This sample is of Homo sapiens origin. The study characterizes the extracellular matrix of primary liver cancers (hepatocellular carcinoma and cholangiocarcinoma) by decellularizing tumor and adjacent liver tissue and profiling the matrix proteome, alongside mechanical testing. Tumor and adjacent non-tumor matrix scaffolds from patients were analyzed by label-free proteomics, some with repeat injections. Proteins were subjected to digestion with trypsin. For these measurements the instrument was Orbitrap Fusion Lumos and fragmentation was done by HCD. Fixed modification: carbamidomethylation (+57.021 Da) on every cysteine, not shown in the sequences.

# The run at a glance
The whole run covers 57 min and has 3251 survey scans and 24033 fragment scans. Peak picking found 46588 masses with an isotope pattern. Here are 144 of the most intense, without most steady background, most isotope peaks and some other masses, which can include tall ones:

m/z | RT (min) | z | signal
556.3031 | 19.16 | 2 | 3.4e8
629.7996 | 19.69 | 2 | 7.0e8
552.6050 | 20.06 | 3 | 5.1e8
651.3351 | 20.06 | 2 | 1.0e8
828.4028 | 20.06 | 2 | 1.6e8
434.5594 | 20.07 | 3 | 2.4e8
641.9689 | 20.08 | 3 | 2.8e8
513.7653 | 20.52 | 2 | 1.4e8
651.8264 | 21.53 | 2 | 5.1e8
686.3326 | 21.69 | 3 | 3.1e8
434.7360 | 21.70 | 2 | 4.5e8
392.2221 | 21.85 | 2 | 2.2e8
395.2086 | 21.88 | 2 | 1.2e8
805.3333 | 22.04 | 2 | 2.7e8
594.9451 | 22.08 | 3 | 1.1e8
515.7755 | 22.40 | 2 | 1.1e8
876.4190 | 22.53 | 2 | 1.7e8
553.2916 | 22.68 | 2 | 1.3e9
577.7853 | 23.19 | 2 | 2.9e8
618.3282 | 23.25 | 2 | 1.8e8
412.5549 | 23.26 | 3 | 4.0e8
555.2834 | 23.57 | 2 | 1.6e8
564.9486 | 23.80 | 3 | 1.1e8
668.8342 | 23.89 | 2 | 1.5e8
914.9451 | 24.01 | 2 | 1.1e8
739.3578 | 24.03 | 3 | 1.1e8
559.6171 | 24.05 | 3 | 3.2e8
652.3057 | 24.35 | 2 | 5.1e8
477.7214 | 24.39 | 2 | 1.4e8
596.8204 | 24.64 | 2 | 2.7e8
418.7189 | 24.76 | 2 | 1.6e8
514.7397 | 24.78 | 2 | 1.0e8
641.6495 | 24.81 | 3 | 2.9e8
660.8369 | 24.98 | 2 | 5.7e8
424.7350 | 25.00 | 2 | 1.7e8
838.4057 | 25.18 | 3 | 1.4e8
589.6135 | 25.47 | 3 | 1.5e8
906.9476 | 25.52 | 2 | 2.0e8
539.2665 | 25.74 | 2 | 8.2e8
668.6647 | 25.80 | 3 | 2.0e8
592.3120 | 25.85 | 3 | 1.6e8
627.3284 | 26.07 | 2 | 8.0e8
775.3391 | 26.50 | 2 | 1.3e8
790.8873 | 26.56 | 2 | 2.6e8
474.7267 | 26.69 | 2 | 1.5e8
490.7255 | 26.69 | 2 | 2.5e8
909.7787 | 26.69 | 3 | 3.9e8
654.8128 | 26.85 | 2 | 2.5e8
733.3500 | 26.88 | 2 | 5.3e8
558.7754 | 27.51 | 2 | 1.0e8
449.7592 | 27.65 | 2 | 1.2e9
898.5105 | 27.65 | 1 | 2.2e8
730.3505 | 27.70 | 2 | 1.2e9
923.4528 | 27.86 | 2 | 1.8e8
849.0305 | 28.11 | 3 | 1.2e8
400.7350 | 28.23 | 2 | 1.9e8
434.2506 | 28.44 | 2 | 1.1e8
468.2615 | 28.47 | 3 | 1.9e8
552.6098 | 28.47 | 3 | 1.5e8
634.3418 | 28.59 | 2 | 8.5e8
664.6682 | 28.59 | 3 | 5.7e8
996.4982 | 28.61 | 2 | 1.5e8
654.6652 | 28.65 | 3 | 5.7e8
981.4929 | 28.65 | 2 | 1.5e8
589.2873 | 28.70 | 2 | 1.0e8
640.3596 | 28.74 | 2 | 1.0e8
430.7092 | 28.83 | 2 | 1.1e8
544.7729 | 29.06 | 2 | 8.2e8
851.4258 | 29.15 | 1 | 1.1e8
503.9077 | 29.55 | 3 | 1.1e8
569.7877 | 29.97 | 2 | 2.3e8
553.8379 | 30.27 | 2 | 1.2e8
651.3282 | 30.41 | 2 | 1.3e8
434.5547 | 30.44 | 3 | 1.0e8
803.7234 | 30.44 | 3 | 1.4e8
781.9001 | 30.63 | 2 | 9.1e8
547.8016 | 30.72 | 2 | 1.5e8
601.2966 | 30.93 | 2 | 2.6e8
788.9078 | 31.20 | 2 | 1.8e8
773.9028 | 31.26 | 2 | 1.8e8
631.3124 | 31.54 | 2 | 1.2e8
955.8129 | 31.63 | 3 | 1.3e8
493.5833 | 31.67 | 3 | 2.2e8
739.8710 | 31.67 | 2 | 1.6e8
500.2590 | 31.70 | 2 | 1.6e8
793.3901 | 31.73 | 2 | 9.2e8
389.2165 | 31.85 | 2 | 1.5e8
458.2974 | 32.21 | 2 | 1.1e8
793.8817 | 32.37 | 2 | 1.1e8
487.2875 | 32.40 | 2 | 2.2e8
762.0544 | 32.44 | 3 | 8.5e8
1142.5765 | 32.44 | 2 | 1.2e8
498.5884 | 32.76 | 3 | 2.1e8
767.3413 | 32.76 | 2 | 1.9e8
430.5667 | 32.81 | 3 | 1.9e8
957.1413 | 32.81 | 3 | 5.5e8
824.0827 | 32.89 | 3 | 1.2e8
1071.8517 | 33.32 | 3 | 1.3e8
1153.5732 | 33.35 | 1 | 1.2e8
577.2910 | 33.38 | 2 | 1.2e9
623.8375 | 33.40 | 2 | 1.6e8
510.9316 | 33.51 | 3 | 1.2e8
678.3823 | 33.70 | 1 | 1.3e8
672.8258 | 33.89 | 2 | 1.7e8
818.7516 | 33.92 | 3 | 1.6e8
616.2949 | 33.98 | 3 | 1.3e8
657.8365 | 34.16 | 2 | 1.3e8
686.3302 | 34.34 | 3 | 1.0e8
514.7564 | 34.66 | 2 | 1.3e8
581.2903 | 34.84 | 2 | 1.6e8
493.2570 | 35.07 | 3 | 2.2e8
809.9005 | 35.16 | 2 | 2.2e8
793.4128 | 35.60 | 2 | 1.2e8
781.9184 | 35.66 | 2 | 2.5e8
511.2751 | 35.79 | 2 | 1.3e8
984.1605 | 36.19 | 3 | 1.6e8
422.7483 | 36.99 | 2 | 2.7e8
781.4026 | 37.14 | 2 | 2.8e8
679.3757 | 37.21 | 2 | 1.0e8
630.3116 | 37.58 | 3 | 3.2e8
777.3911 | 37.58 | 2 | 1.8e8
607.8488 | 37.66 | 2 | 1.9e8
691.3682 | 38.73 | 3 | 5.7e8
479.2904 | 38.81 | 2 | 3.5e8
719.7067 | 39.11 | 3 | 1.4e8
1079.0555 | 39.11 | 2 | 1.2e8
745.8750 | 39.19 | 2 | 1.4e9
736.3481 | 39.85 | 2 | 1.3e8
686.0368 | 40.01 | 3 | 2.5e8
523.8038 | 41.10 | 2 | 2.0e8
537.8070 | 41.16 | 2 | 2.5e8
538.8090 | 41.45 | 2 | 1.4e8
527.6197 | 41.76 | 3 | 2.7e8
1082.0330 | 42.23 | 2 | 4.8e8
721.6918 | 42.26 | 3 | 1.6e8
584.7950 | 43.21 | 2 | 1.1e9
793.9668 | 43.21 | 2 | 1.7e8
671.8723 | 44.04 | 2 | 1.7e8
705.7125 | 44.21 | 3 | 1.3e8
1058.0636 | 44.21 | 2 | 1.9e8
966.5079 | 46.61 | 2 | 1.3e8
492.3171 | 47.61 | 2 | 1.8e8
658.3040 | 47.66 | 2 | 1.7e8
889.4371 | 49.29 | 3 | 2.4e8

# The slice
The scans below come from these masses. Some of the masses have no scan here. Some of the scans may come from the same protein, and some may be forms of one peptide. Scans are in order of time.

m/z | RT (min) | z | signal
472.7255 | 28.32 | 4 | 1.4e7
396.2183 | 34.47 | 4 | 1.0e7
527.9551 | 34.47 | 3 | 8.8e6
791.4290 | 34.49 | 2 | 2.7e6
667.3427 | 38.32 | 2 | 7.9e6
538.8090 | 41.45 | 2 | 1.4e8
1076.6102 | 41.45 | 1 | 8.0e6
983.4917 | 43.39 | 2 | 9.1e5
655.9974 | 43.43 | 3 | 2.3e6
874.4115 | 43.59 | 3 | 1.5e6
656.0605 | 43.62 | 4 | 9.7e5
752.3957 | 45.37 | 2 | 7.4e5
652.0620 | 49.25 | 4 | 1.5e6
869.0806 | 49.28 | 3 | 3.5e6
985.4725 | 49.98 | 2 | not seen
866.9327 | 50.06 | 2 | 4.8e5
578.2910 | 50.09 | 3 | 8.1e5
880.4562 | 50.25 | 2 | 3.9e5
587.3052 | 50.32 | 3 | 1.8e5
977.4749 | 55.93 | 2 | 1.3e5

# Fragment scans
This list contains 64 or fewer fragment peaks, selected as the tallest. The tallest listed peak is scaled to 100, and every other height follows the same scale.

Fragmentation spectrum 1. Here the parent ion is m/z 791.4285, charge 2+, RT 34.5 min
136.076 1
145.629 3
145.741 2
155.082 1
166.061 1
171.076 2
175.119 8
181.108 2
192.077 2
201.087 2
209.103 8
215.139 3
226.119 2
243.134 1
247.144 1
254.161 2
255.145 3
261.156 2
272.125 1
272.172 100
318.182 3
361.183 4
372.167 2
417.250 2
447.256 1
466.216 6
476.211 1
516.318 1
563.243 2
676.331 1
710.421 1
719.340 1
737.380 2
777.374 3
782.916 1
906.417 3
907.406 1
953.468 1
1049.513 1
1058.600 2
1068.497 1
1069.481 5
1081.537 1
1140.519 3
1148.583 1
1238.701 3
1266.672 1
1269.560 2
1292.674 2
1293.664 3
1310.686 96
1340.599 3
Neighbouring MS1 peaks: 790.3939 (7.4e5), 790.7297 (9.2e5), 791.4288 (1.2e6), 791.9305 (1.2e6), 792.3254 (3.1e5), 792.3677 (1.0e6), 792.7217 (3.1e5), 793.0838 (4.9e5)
Ion assignments: 175.12 [y1 +R] | 272.17 [y2 +P] | 737.38 [y6] | 247.14 [b2 +VF] | 318.18 [b3 +A] | 417.25 [b4 +V] | 516.32 [b5 +V] | 1058.60 [b10] | 1310.69 [b12 +HD] | 254.16 [y2-H2O] | 255.15 [y2-NH3] | 1049.51 [y9-NH3] | 1148.58 [y10-NH3] | 1292.67 [b12-H2O] | 1293.66 [b12-NH3] | 782.92 [precursor-NH3(2+)] | 215.14 [int. IT] | 466.22 [int. DGRH]
Match: VFAVVITDGRHDPR (0.99)
From: Collagen alpha-2(VI) chain (COL6A2, P12110)

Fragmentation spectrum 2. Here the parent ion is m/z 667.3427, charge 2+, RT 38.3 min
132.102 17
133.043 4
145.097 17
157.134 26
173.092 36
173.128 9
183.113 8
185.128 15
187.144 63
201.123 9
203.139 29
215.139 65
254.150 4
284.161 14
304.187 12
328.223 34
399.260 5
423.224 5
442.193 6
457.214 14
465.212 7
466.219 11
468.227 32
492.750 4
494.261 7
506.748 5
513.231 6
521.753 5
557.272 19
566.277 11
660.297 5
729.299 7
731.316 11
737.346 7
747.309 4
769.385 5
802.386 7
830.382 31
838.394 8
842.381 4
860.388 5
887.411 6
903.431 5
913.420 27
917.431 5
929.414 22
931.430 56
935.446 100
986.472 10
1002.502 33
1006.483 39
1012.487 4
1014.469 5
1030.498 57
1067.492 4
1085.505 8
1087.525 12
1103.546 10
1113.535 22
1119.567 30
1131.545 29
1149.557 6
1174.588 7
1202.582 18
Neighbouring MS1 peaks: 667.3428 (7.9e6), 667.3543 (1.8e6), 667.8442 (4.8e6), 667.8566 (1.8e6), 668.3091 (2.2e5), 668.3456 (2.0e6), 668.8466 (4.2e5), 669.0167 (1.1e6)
Ion assignments: 132.10 [y1 +I] | 203.14 [y2 +A] | 304.19 [y3 +T] | 1149.56 [y10] | 185.13 [b2 +AL] | 731.32 [b6] | 830.38 [b7 +V] | 931.43 [b8 +T] | 466.22 [b8(2+)] | 1030.50 [b9 +V] | 1131.55 [b10 +T] | 566.28 [b10(2+)] | 1202.58 [b11 +A] | 913.42 [b8-H2O] | 457.21 [b8-H2O(2+)] | 1012.49 [b9-H2O] | 506.75 [b9-H2O(2+)] | 1113.54 [b10-H2O] | 557.27 [b10-H2O(2+)] | 157.13 [a2] | 802.39 [a7] | 903.43 [a8] | 1002.50 [a9] | 1103.55 [a10] | 1174.59 [a11] | 133.04 [imm C(cam)]
Match: ALCDRDVTVTAI (0.99)
From: Collagen alpha-2(VI) chain (COL6A2, P12110)

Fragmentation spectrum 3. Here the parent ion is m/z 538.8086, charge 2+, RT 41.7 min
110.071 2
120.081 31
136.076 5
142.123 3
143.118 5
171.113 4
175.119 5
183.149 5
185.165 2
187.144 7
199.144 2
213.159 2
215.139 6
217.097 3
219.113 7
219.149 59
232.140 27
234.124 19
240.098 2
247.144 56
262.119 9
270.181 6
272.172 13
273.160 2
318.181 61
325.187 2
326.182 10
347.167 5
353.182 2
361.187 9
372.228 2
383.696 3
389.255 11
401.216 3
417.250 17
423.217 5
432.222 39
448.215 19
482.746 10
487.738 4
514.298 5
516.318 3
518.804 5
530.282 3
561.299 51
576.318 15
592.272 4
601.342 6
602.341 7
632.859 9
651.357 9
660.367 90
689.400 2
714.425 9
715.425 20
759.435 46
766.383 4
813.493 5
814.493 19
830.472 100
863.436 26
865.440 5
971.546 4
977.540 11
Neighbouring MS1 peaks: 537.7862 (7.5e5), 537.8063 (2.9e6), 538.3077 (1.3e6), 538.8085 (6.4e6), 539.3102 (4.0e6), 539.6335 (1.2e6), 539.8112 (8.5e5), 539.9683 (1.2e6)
Against scan 1, this peptide measures about 505.24 Da lighter. Shared peaks include scan 1's b2, b3, b4, b5 and y1. Moved by the same mass: that scan's y6 to 232.14 (y2 here).
Ion assignments: 175.12 [y1 +R] | 232.14 [y2 +G] | 347.17 [y3 +D] | 448.22 [y4 +T] | 561.30 [y5 +I] | 660.37 [y6 +V] | 759.44 [y7 +V] | 830.47 [y8 +A] | 977.54 [y9 +F] | 247.14 [b2 +VF] | 318.18 [b3 +A] | 417.25 [b4 +V] | 516.32 [b5 +V] | 219.15 [a2] | 389.26 [a4] | 143.12 [int. AV-CO] | 171.11 [int. AV] | 185.17 [int. VI-CO] | 187.14 [int. IT-CO] | 199.14 [int. VV] | 213.16 [int. VI] | 215.14 [int. IT] | 219.11 [int. FA] | 270.18 [int. AVV] | 120.08 [imm F]
Match: VFAVVITDGR (0.99)
From: Collagen alpha-2(VI) chain (COL6A2, P12110)

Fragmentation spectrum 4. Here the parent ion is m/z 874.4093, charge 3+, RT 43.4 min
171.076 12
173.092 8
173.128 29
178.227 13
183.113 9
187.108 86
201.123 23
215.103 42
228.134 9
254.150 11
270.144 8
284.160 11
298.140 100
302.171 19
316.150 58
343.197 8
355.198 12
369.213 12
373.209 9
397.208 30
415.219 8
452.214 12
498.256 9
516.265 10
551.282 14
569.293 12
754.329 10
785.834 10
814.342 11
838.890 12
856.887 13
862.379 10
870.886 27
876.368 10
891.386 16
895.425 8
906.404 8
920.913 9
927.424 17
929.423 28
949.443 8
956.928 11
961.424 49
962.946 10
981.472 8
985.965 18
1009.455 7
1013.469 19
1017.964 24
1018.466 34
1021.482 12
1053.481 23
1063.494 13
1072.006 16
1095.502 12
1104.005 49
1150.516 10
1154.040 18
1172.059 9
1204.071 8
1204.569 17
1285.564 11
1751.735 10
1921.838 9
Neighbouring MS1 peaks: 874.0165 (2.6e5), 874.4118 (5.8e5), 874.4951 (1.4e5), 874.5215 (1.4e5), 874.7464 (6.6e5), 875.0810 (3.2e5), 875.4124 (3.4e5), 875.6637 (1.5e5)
Ion assignments: 754.33 [y6] | 891.39 [y7 +H] | 1751.74 [y14] | 876.37 [y14(2+)] | 1921.84 [y16 +GI] | 961.42 [y16(2+)] | 1017.96 [y17(2+) +I] | 1053.48 [y18(2+) +A] | 1104.01 [y19(2+) +T] | 1204.07 [y21(2+) +TV] | 215.10 [b2 +DV] | 316.15 [b3 +T] | 415.22 [b4 +V] | 516.27 [b5 +T] | 929.42 [y16-CH4SO(2+)] | 985.97 [y17-CH4SO(2+)] | 1009.46 [y17-NH3(2+)] | 1021.48 [y18-CH4SO(2+)] | 1072.01 [y19-CH4SO(2+)] | 1095.50 [y19-NH3(2+)] | 1172.06 [y21-CH4SO(2+)] | 298.14 [b3-H2O] | 397.21 [b4-H2O] | 498.26 [b5-H2O] | 569.29 [b6-H2O] | 187.11 [a2] | 173.09 [int. TA] | 173.13 [int. VT-CO] | 183.11 [int. VT-H2O] | 201.12 [int. VT] | 228.13 [int. NL] | 284.16 [int. TVT-H2O] | 302.17 [int. TVT] | 343.20 [int. TAIG] | 373.21 [int. TVTA] | 1018.47 [y17(2+) 13C] | 1204.57 [y21(2+) 13C]
Match: DVTVTAIGIGDM[Oxidation]FHEKHESENLY (0.90)
From: Collagen alpha-2(VI) chain (COL6A2, P12110)

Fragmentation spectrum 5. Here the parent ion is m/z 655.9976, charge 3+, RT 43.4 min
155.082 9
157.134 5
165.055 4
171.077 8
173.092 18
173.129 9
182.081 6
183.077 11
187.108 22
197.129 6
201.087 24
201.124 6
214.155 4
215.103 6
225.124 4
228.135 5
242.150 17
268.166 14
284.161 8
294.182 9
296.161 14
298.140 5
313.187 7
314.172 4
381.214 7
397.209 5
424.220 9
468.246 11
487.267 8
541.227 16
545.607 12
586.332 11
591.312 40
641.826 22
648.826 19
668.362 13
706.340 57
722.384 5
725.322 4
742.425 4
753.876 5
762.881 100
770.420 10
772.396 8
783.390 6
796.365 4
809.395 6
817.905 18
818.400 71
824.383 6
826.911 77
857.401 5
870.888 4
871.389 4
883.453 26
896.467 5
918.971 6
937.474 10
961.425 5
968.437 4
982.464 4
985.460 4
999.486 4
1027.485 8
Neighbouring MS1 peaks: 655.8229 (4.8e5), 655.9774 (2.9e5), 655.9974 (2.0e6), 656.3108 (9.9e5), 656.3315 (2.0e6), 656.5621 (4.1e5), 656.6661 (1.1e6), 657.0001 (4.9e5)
Ion assignments: 294.18 [y2 +FK] | 381.21 [y3 +S] | 468.25 [y4 +S] | 668.36 [y6 +SL] | 783.39 [y7 +D] | 896.47 [y8 +I] | 591.31 [y10(2+) +ER] | 648.83 [y11(2+) +D] | 706.34 [y12(2+) +D] | 762.88 [y13(2+) +L] | 826.91 [y14(2+) +Q] | 883.45 [y15(2+) +I] | 918.97 [y16(2+) +A] | 201.09 [b2 +EA] | 314.17 [b3 +I] | 753.88 [y13-H2O(2+)] | 817.91 [y14-H2O(2+)] | 818.40 [y14-NH3(2+)] | 183.08 [b2-H2O] | 296.16 [b3-H2O] | 424.22 [b4-H2O] | 173.09 [a2] | 173.13 [int. SL-CO] | 201.12 [int. SL] | 214.16 [int. IQ-CO] | 242.15 [int. IQ] | 313.19 [int. AIQ]
Match: EAIQLDDERIDSLSSFK (0.99)
From: Collagen alpha-2(VI) chain (COL6A2, P12110)

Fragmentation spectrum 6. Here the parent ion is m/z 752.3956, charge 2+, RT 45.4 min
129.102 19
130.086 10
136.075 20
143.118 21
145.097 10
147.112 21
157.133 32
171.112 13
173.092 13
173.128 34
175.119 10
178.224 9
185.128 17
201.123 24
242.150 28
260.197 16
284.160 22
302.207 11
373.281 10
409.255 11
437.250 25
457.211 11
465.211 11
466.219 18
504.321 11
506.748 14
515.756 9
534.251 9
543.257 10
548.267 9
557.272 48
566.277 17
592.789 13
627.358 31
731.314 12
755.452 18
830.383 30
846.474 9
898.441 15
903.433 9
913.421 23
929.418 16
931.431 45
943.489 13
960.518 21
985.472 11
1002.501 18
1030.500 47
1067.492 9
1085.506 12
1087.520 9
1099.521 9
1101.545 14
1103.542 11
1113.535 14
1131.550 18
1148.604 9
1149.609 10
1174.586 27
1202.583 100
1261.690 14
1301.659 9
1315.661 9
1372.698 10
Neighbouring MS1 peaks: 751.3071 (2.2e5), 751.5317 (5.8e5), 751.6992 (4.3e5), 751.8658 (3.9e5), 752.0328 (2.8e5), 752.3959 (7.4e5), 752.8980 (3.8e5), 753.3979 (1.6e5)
Relative to scan 2, this peptide measures about 170.11 Da heavier. Recurring here: that scan's b6, b7, b8, b8(2+), b9, b10, b10(2+) and b11. Moved by the same mass: that scan's y1 to 302.21 (y3 here).
Ion assignments: 302.21 [y3 +IGI] | 185.13 [b2 +AL] | 731.31 [b6] | 830.38 [b7 +V] | 931.43 [b8 +T] | 466.22 [b8(2+)] | 1030.50 [b9 +V] | 515.76 [b9(2+)] | 1131.55 [b10 +T] | 566.28 [b10(2+)] | 1202.58 [b11 +A] | 1315.66 [b12 +I] | 1372.70 [b13 +G] | 171.11 [y2-H2O] | 1301.66 [y12-H2O] | 913.42 [b8-H2O] | 457.21 [b8-H2O(2+)] | 506.75 [b9-H2O(2+)] | 1113.54 [b10-H2O] | 557.27 [b10-H2O(2+)] | 592.79 [b11-H2O(2+)] | 157.13 [a2] | 903.43 [a8] | 1002.50 [a9] | 1174.59 [a11] | 145.10 [int. TA-CO] | 173.09 [int. TA] | 173.13 [int. VT-CO] | 201.12 [int. VT] | 242.15 [int. AIG]
Match: ALCDRDVTVTAIGI (0.99)
From: Collagen alpha-2(VI) chain (COL6A2, P12110)

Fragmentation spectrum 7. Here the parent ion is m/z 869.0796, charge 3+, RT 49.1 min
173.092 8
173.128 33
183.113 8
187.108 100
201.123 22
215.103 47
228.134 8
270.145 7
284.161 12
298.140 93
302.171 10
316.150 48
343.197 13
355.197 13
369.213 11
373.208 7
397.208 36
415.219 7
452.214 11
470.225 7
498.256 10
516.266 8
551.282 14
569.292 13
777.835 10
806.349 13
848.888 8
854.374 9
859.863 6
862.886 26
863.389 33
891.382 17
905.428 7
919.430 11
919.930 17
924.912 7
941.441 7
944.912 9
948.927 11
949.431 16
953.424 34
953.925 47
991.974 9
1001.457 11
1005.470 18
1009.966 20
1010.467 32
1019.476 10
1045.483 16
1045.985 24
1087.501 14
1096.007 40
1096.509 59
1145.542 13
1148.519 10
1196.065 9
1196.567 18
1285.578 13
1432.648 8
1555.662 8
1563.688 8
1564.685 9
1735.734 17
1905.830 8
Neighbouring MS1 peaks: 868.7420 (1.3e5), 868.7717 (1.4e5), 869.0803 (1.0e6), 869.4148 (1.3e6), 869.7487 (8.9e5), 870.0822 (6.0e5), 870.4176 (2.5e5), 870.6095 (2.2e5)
Against scan 4, the neutral mass is about 15.99 Da lighter. Recurring here: that scan's b2, b3, b4, b5 and y7. Moved by the same mass, divided by the ion's charge: that scan's y14 to 1735.73, y16 to 1905.83, y16(2+) to 953.42, y17(2+) to 1009.97, y18(2+) to 1045.48.
Ion assignments: 891.38 [y7] | 1019.48 [y8 +K] | 1148.52 [y9 +E] | 1285.58 [y10 +H] | 1432.65 [y11 +F] | 1563.69 [y12 +M] | 1735.73 [y14 +GD] | 924.91 [y15(2+) +I] | 1905.83 [y16 +G] | 953.42 [y16(2+)] | 1009.97 [y17(2+) +I] | 1045.48 [y18(2+) +A] | 1096.01 [y19(2+) +T] | 1145.54 [y20(2+) +V] | 1196.07 [y21(2+) +T] | 215.10 [b2 +DV] | 316.15 [b3 +T] | 415.22 [b4 +V] | 516.27 [b5 +T] | 859.86 [y14-NH3(2+)] | 944.91 [y16-NH3(2+)] | 1087.50 [y19-NH3(2+)] | 298.14 [b3-H2O] | 397.21 [b4-H2O] | 498.26 [b5-H2O] | 569.29 [b6-H2O] | 187.11 [a2] | 173.09 [int. TA] | 173.13 [int. VT-CO] | 183.11 [int. VT-H2O] | 201.12 [int. VT] | 228.13 [int. NL] | 284.16 [int. TVT-H2O] | 302.17 [int. TVT] | 343.20 [int. TAIG] | 373.21 [int. TVTA] | 953.93 [y16(2+) 13C] | 1010.47 [y17(2+) 13C] | 1045.99 [y18(2+) 13C] | 1096.51 [y19(2+) 13C] | 1196.57 [y21(2+) 13C] | 1564.69 [y12 13C]
Match: DVTVTAIGIGDMFHEKHESENLY (0.99)
From: Collagen alpha-2(VI) chain (COL6A2, P12110)

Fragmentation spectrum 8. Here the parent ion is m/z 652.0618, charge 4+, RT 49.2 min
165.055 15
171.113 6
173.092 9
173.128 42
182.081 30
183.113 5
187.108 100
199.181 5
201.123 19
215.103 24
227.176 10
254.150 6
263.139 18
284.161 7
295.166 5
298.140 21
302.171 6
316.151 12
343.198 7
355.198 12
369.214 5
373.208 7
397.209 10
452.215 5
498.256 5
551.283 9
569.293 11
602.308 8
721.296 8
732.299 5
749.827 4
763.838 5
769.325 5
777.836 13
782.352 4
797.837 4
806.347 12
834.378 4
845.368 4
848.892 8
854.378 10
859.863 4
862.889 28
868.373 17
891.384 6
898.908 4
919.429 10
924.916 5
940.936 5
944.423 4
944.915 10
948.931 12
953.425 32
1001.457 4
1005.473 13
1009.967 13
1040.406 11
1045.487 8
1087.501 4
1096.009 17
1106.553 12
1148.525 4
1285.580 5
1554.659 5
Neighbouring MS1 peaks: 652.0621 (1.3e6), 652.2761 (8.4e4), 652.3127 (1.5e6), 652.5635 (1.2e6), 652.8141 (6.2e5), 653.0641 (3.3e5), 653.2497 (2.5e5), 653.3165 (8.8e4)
Same neutral mass as scan 7, at another charge and at about the same time. Recurring here: scan 7's y7, y9, y10, y15(2+), y16(2+), y17(2+), y18(2+) and y19(2+).
Ion assignments: 182.08 [y1 +Y] | 295.17 [y2 +L] | 891.38 [y7] | 1148.53 [y9 +EK] | 1285.58 [y10 +H] | 782.35 [y12(2+) +MF] | 868.37 [y14(2+) +GD] | 924.92 [y15(2+) +I] | 953.43 [y16(2+) +G] | 1009.97 [y17(2+) +I] | 1045.49 [y18(2+) +A] | 1096.01 [y19(2+) +T] | 215.10 [b2 +DV] | 316.15 [b3 +T] | 859.86 [y14-NH3(2+)] | 944.42 [y16-H2O(2+)] | 944.92 [y16-NH3(2+)] | 1087.50 [y19-NH3(2+)] | 298.14 [b3-H2O] | 397.21 [b4-H2O] | 498.26 [b5-H2O] | 569.29 [b6-H2O] | 187.11 [a2] | 171.11 [int. IG] | 173.09 [int. TA] | 173.13 [int. VT-CO] | 183.11 [int. VT-H2O] | 201.12 [int. VT] | 284.16 [int. TVT-H2O] | 302.17 [int. TVT] | 343.20 [int. TAIG] | 373.21 [int. TVTA]
Match: DVTVTAIGIGDMFHEKHESENLY (0.99)
From: Collagen alpha-2(VI) chain (COL6A2, P12110)

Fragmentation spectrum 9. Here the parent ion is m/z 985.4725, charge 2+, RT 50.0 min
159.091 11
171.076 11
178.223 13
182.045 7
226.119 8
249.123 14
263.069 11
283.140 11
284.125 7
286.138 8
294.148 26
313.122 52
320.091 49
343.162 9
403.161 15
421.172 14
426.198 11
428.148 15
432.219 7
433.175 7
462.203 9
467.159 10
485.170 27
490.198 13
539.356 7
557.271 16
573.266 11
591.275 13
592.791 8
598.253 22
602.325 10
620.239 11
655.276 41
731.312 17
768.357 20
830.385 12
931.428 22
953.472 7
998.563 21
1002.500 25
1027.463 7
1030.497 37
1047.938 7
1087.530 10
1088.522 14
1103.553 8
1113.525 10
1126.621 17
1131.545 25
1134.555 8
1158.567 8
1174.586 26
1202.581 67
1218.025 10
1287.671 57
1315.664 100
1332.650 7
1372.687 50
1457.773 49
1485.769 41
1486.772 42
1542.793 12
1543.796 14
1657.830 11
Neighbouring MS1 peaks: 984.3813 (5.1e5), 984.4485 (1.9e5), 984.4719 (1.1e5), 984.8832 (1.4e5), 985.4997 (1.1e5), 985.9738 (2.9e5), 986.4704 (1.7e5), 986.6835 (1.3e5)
Relative to scan 6, the neutral mass is about 466.15 Da heavier. Shared peaks include that scan's b6, b7, b8, b9, b10, b11, b12 and b13. Moved by the same mass: that scan's y3 to 768.36 (y7 here).
Ion assignments: 313.12 [y2 +M[Oxidation]F] | 428.15 [y3 +D] | 485.17 [y4 +G] | 598.25 [y5 +I] | 655.28 [y6 +G] | 768.36 [y7 +I] | 731.31 [b6] | 830.39 [b7 +V] | 931.43 [b8 +T] | 1030.50 [b9 +V] | 1131.55 [b10 +T] | 1202.58 [b11 +A] | 1315.66 [b12 +I] | 1372.69 [b13 +G] | 1485.77 [b14 +I] | 1542.79 [b15 +G] | 1657.83 [b16 +D] | 249.12 [y2-CH4SO] | 421.17 [y4-CH4SO] | 467.16 [y4-H2O] | 591.28 [y6-CH4SO] | 1113.53 [b10-H2O] | 557.27 [b10-H2O(2+)] | 592.79 [b11-H2O(2+)] | 1002.50 [a9] | 1103.55 [a10] | 1174.59 [a11] | 1287.67 [a12] | 1457.77 [a14] | 953.47 [precursor-CH4SO(2+)] | 263.07 [int. DM[Oxidation]] | 286.14 [int. IGD] | 320.09 [int. GDM[Oxidation]] | 343.16 [int. GIGD] | 433.18 [int. IGDM[Oxidation]] | 1486.77 [b14 13C] | 1543.80 [b15 13C]
Match: ALCDRDVTVTAIGIGDM[Oxidation]F (0.99)
From: Collagen alpha-2(VI) chain (COL6A2, P12110)

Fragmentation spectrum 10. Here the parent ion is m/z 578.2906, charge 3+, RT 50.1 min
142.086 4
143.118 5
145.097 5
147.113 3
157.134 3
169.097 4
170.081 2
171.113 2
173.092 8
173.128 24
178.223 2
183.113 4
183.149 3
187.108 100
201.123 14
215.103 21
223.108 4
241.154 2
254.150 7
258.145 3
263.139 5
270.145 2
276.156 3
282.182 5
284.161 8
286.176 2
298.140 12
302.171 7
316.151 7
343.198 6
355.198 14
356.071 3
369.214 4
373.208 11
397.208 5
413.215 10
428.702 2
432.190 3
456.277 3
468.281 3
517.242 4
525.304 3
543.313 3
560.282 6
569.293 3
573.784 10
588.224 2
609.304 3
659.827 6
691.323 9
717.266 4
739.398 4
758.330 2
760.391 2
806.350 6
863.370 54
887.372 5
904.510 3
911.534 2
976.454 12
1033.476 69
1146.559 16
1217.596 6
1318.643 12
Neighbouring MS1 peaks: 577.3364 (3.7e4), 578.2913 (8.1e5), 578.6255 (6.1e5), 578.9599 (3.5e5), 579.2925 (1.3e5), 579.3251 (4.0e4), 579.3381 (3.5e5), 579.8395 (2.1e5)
Relative to scan 7, this peptide measures about 872.37 Da lighter. Recurring here: that scan's b2 and b3. Moved by the same mass: that scan's y8 to 147.11 (y1 here), y9 to 276.16 (y2 here), y10 to 413.22 (y3 here), y11 to 560.28 (y4 here), y12 to 691.32 (y5 here).
Ion assignments: 147.11 [y1 +K] | 276.16 [y2 +E] | 413.22 [y3 +H] | 560.28 [y4 +F] | 691.32 [y5 +M] | 806.35 [y6 +D] | 863.37 [y7 +G] | 432.19 [y7(2+)] | 976.45 [y8 +I] | 1033.48 [y9 +G] | 517.24 [y9(2+)] | 1146.56 [y10 +I] | 573.78 [y10(2+)] | 1217.60 [y11 +A] | 609.30 [y11(2+)] | 1318.64 [y12 +T] | 659.83 [y12(2+)] | 215.10 [b2 +DV] | 316.15 [b3 +T] | 258.15 [y2-H2O] | 298.14 [b3-H2O] | 397.21 [b4-H2O] | 569.29 [b6-H2O] | 739.40 [b8-H2O] | 187.11 [a2] | 143.12 [int. IG-CO] | 145.10 [int. TA-CO] | 171.11 [int. IG] | 173.09 [int. TA] | 173.13 [int. VT-CO] | 183.11 [int. VT-H2O] | 201.12 [int. VT] | 284.16 [int. TVT-H2O] | 286.18 [int. TAI] | 302.17 [int. TVT] | 343.20 [int. TAIG] | 373.21 [int. TVTA]
Match: DVTVTAIGIGDMFHEK (0.99)
From: Collagen alpha-2(VI) chain (COL6A2, P12110)

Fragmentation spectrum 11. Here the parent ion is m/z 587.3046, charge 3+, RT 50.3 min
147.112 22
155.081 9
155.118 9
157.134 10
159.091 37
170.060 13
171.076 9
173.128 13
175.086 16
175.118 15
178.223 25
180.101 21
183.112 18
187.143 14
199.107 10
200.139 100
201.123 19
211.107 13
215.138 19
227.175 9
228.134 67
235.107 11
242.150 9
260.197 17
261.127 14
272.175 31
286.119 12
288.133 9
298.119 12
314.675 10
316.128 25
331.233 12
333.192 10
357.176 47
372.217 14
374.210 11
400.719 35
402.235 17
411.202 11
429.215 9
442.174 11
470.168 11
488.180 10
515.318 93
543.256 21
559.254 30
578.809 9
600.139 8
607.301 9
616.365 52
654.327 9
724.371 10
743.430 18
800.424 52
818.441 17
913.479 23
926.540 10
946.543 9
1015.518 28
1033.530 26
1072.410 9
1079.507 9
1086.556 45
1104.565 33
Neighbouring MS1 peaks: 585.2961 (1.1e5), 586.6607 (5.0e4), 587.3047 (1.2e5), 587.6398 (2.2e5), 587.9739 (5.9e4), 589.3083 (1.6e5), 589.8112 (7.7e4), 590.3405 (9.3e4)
Ion assignments: 147.11 [y1 +K] | 260.20 [y2 +L] | 331.23 [y3 +A] | 515.32 [y5 +PS] | 616.37 [y6 +T] | 818.44 [y7 +W[Oxidation]] | 1033.53 [y10 +GGT] | 1104.57 [y11 +A] | 228.13 [b2 +NL] | 357.18 [b3 +E] | 543.26 [b4 +W] | 201.12 [y4-NH3(2+)] | 800.42 [y7-H2O] | 400.72 [y7-H2O(2+)] | 1015.52 [y10-H2O] | 1086.56 [y11-H2O] | 211.11 [b2-NH3] | 200.14 [a2] | 199.11 [int. TP] | 242.15 [int. IAG] | 288.13 [int. EW-CO] | 298.12 [int. EW-H2O] | 316.13 [int. EW] | 411.20 [int. LEW-H2O] | 429.22 [int. LEW] | 159.09 [imm W]
Match: NLEWIAGGTW[Oxidation]TPSALK (0.90)
From: Collagen alpha-2(VI) chain (COL6A2, P12110)

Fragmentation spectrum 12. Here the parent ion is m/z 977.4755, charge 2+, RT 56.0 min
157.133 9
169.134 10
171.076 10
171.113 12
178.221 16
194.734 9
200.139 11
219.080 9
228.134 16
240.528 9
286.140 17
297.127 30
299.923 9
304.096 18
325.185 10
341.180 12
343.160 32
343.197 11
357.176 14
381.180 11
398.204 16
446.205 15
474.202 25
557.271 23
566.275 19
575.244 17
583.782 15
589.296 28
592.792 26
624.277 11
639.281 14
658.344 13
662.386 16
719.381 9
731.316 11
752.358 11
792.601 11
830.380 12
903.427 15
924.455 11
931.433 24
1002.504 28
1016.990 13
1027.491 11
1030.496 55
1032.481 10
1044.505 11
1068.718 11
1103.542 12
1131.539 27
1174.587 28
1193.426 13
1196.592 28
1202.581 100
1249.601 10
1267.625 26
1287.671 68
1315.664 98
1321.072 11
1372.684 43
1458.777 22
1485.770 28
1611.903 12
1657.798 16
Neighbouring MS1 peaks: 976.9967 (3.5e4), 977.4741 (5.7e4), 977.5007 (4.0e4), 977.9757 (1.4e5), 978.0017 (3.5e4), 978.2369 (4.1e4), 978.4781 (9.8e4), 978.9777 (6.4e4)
Compared with scan 9, this peptide measures about 15.99 Da lighter. Recurring here: scan 9's b8, b9, b10, b11, b12, b13, b14 and b16. Shifted by that mass: scan 9's y2 to 297.13, y6 to 639.28, y7 to 752.36.
Ion assignments: 297.13 [y2 +MF] | 639.28 [y6] | 752.36 [y7 +I] | 924.46 [y9 +TA] | 731.32 [b6] | 830.38 [b7 +V] | 931.43 [b8 +T] | 1030.50 [b9 +V] | 1131.54 [b10 +T] | 566.28 [b10(2+)] | 1202.58 [b11 +A] | 1315.66 [b12 +I] | 658.34 [b12(2+)] | 1372.68 [b13 +G] | 1485.77 [b14 +I] | 1657.80 [b16 +GD] | 557.27 [b10-H2O(2+)] | 592.79 [b11-H2O(2+)] | 157.13 [a2] | 903.43 [a8] | 1002.50 [a9] | 1103.54 [a10] | 1174.59 [a11] | 1287.67 [a12] | 171.11 [int. IG] | 228.13 [int. GIG] | 286.14 [int. IGD] | 304.10 [int. GDM] | 343.16 [int. GIGD] | 343.20 [int. TAIG]
Match: ALCDRDVTVTAIGIGDMF (0.99)
From: Collagen alpha-2(VI) chain (COL6A2, P12110)

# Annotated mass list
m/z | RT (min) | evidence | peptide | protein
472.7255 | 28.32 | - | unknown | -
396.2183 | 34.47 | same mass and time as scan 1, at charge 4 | VFAVVITDGRHDPR | COL6A2
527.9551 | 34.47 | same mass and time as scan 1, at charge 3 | VFAVVITDGRHDPR | COL6A2
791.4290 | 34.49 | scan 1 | VFAVVITDGRHDPR | COL6A2
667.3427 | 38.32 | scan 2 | ALCDRDVTVTAI | COL6A2
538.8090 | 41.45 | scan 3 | VFAVVITDGR | COL6A2
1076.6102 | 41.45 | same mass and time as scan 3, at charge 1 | VFAVVITDGR | COL6A2
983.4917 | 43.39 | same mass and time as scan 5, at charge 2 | EAIQLDDERIDSLSSFK | COL6A2
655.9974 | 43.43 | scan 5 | EAIQLDDERIDSLSSFK | COL6A2
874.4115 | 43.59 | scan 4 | DVTVTAIGIGDM[Oxidation]FHEKHESENLY | COL6A2
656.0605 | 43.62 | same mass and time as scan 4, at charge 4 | DVTVTAIGIGDM[Oxidation]FHEKHESENLY | COL6A2
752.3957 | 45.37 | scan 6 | ALCDRDVTVTAIGI | COL6A2
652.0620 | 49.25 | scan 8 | DVTVTAIGIGDMFHEKHESENLY | COL6A2
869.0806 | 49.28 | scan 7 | DVTVTAIGIGDMFHEKHESENLY | COL6A2
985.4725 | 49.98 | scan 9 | ALCDRDVTVTAIGIGDM[Oxidation]F | COL6A2
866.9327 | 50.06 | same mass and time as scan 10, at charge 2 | DVTVTAIGIGDMFHEK | COL6A2
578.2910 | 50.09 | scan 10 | DVTVTAIGIGDMFHEK | COL6A2
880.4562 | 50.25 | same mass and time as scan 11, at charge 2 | NLEWIAGGTW[Oxidation]TPSALK | COL6A2
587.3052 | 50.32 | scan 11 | NLEWIAGGTW[Oxidation]TPSALK | COL6A2
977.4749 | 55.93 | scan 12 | ALCDRDVTVTAIGIGDMF | COL6A2

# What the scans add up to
- Scans 1, 2, 3, 4, 5, 6, 7, 8, 9, 10, 11 and 12: 9 peptides of Collagen alpha-2(VI) chain (COL6A2, P12110). These scans cover residues 672-688, 693-708, 725-738 and 746-773 of its 1019 residues.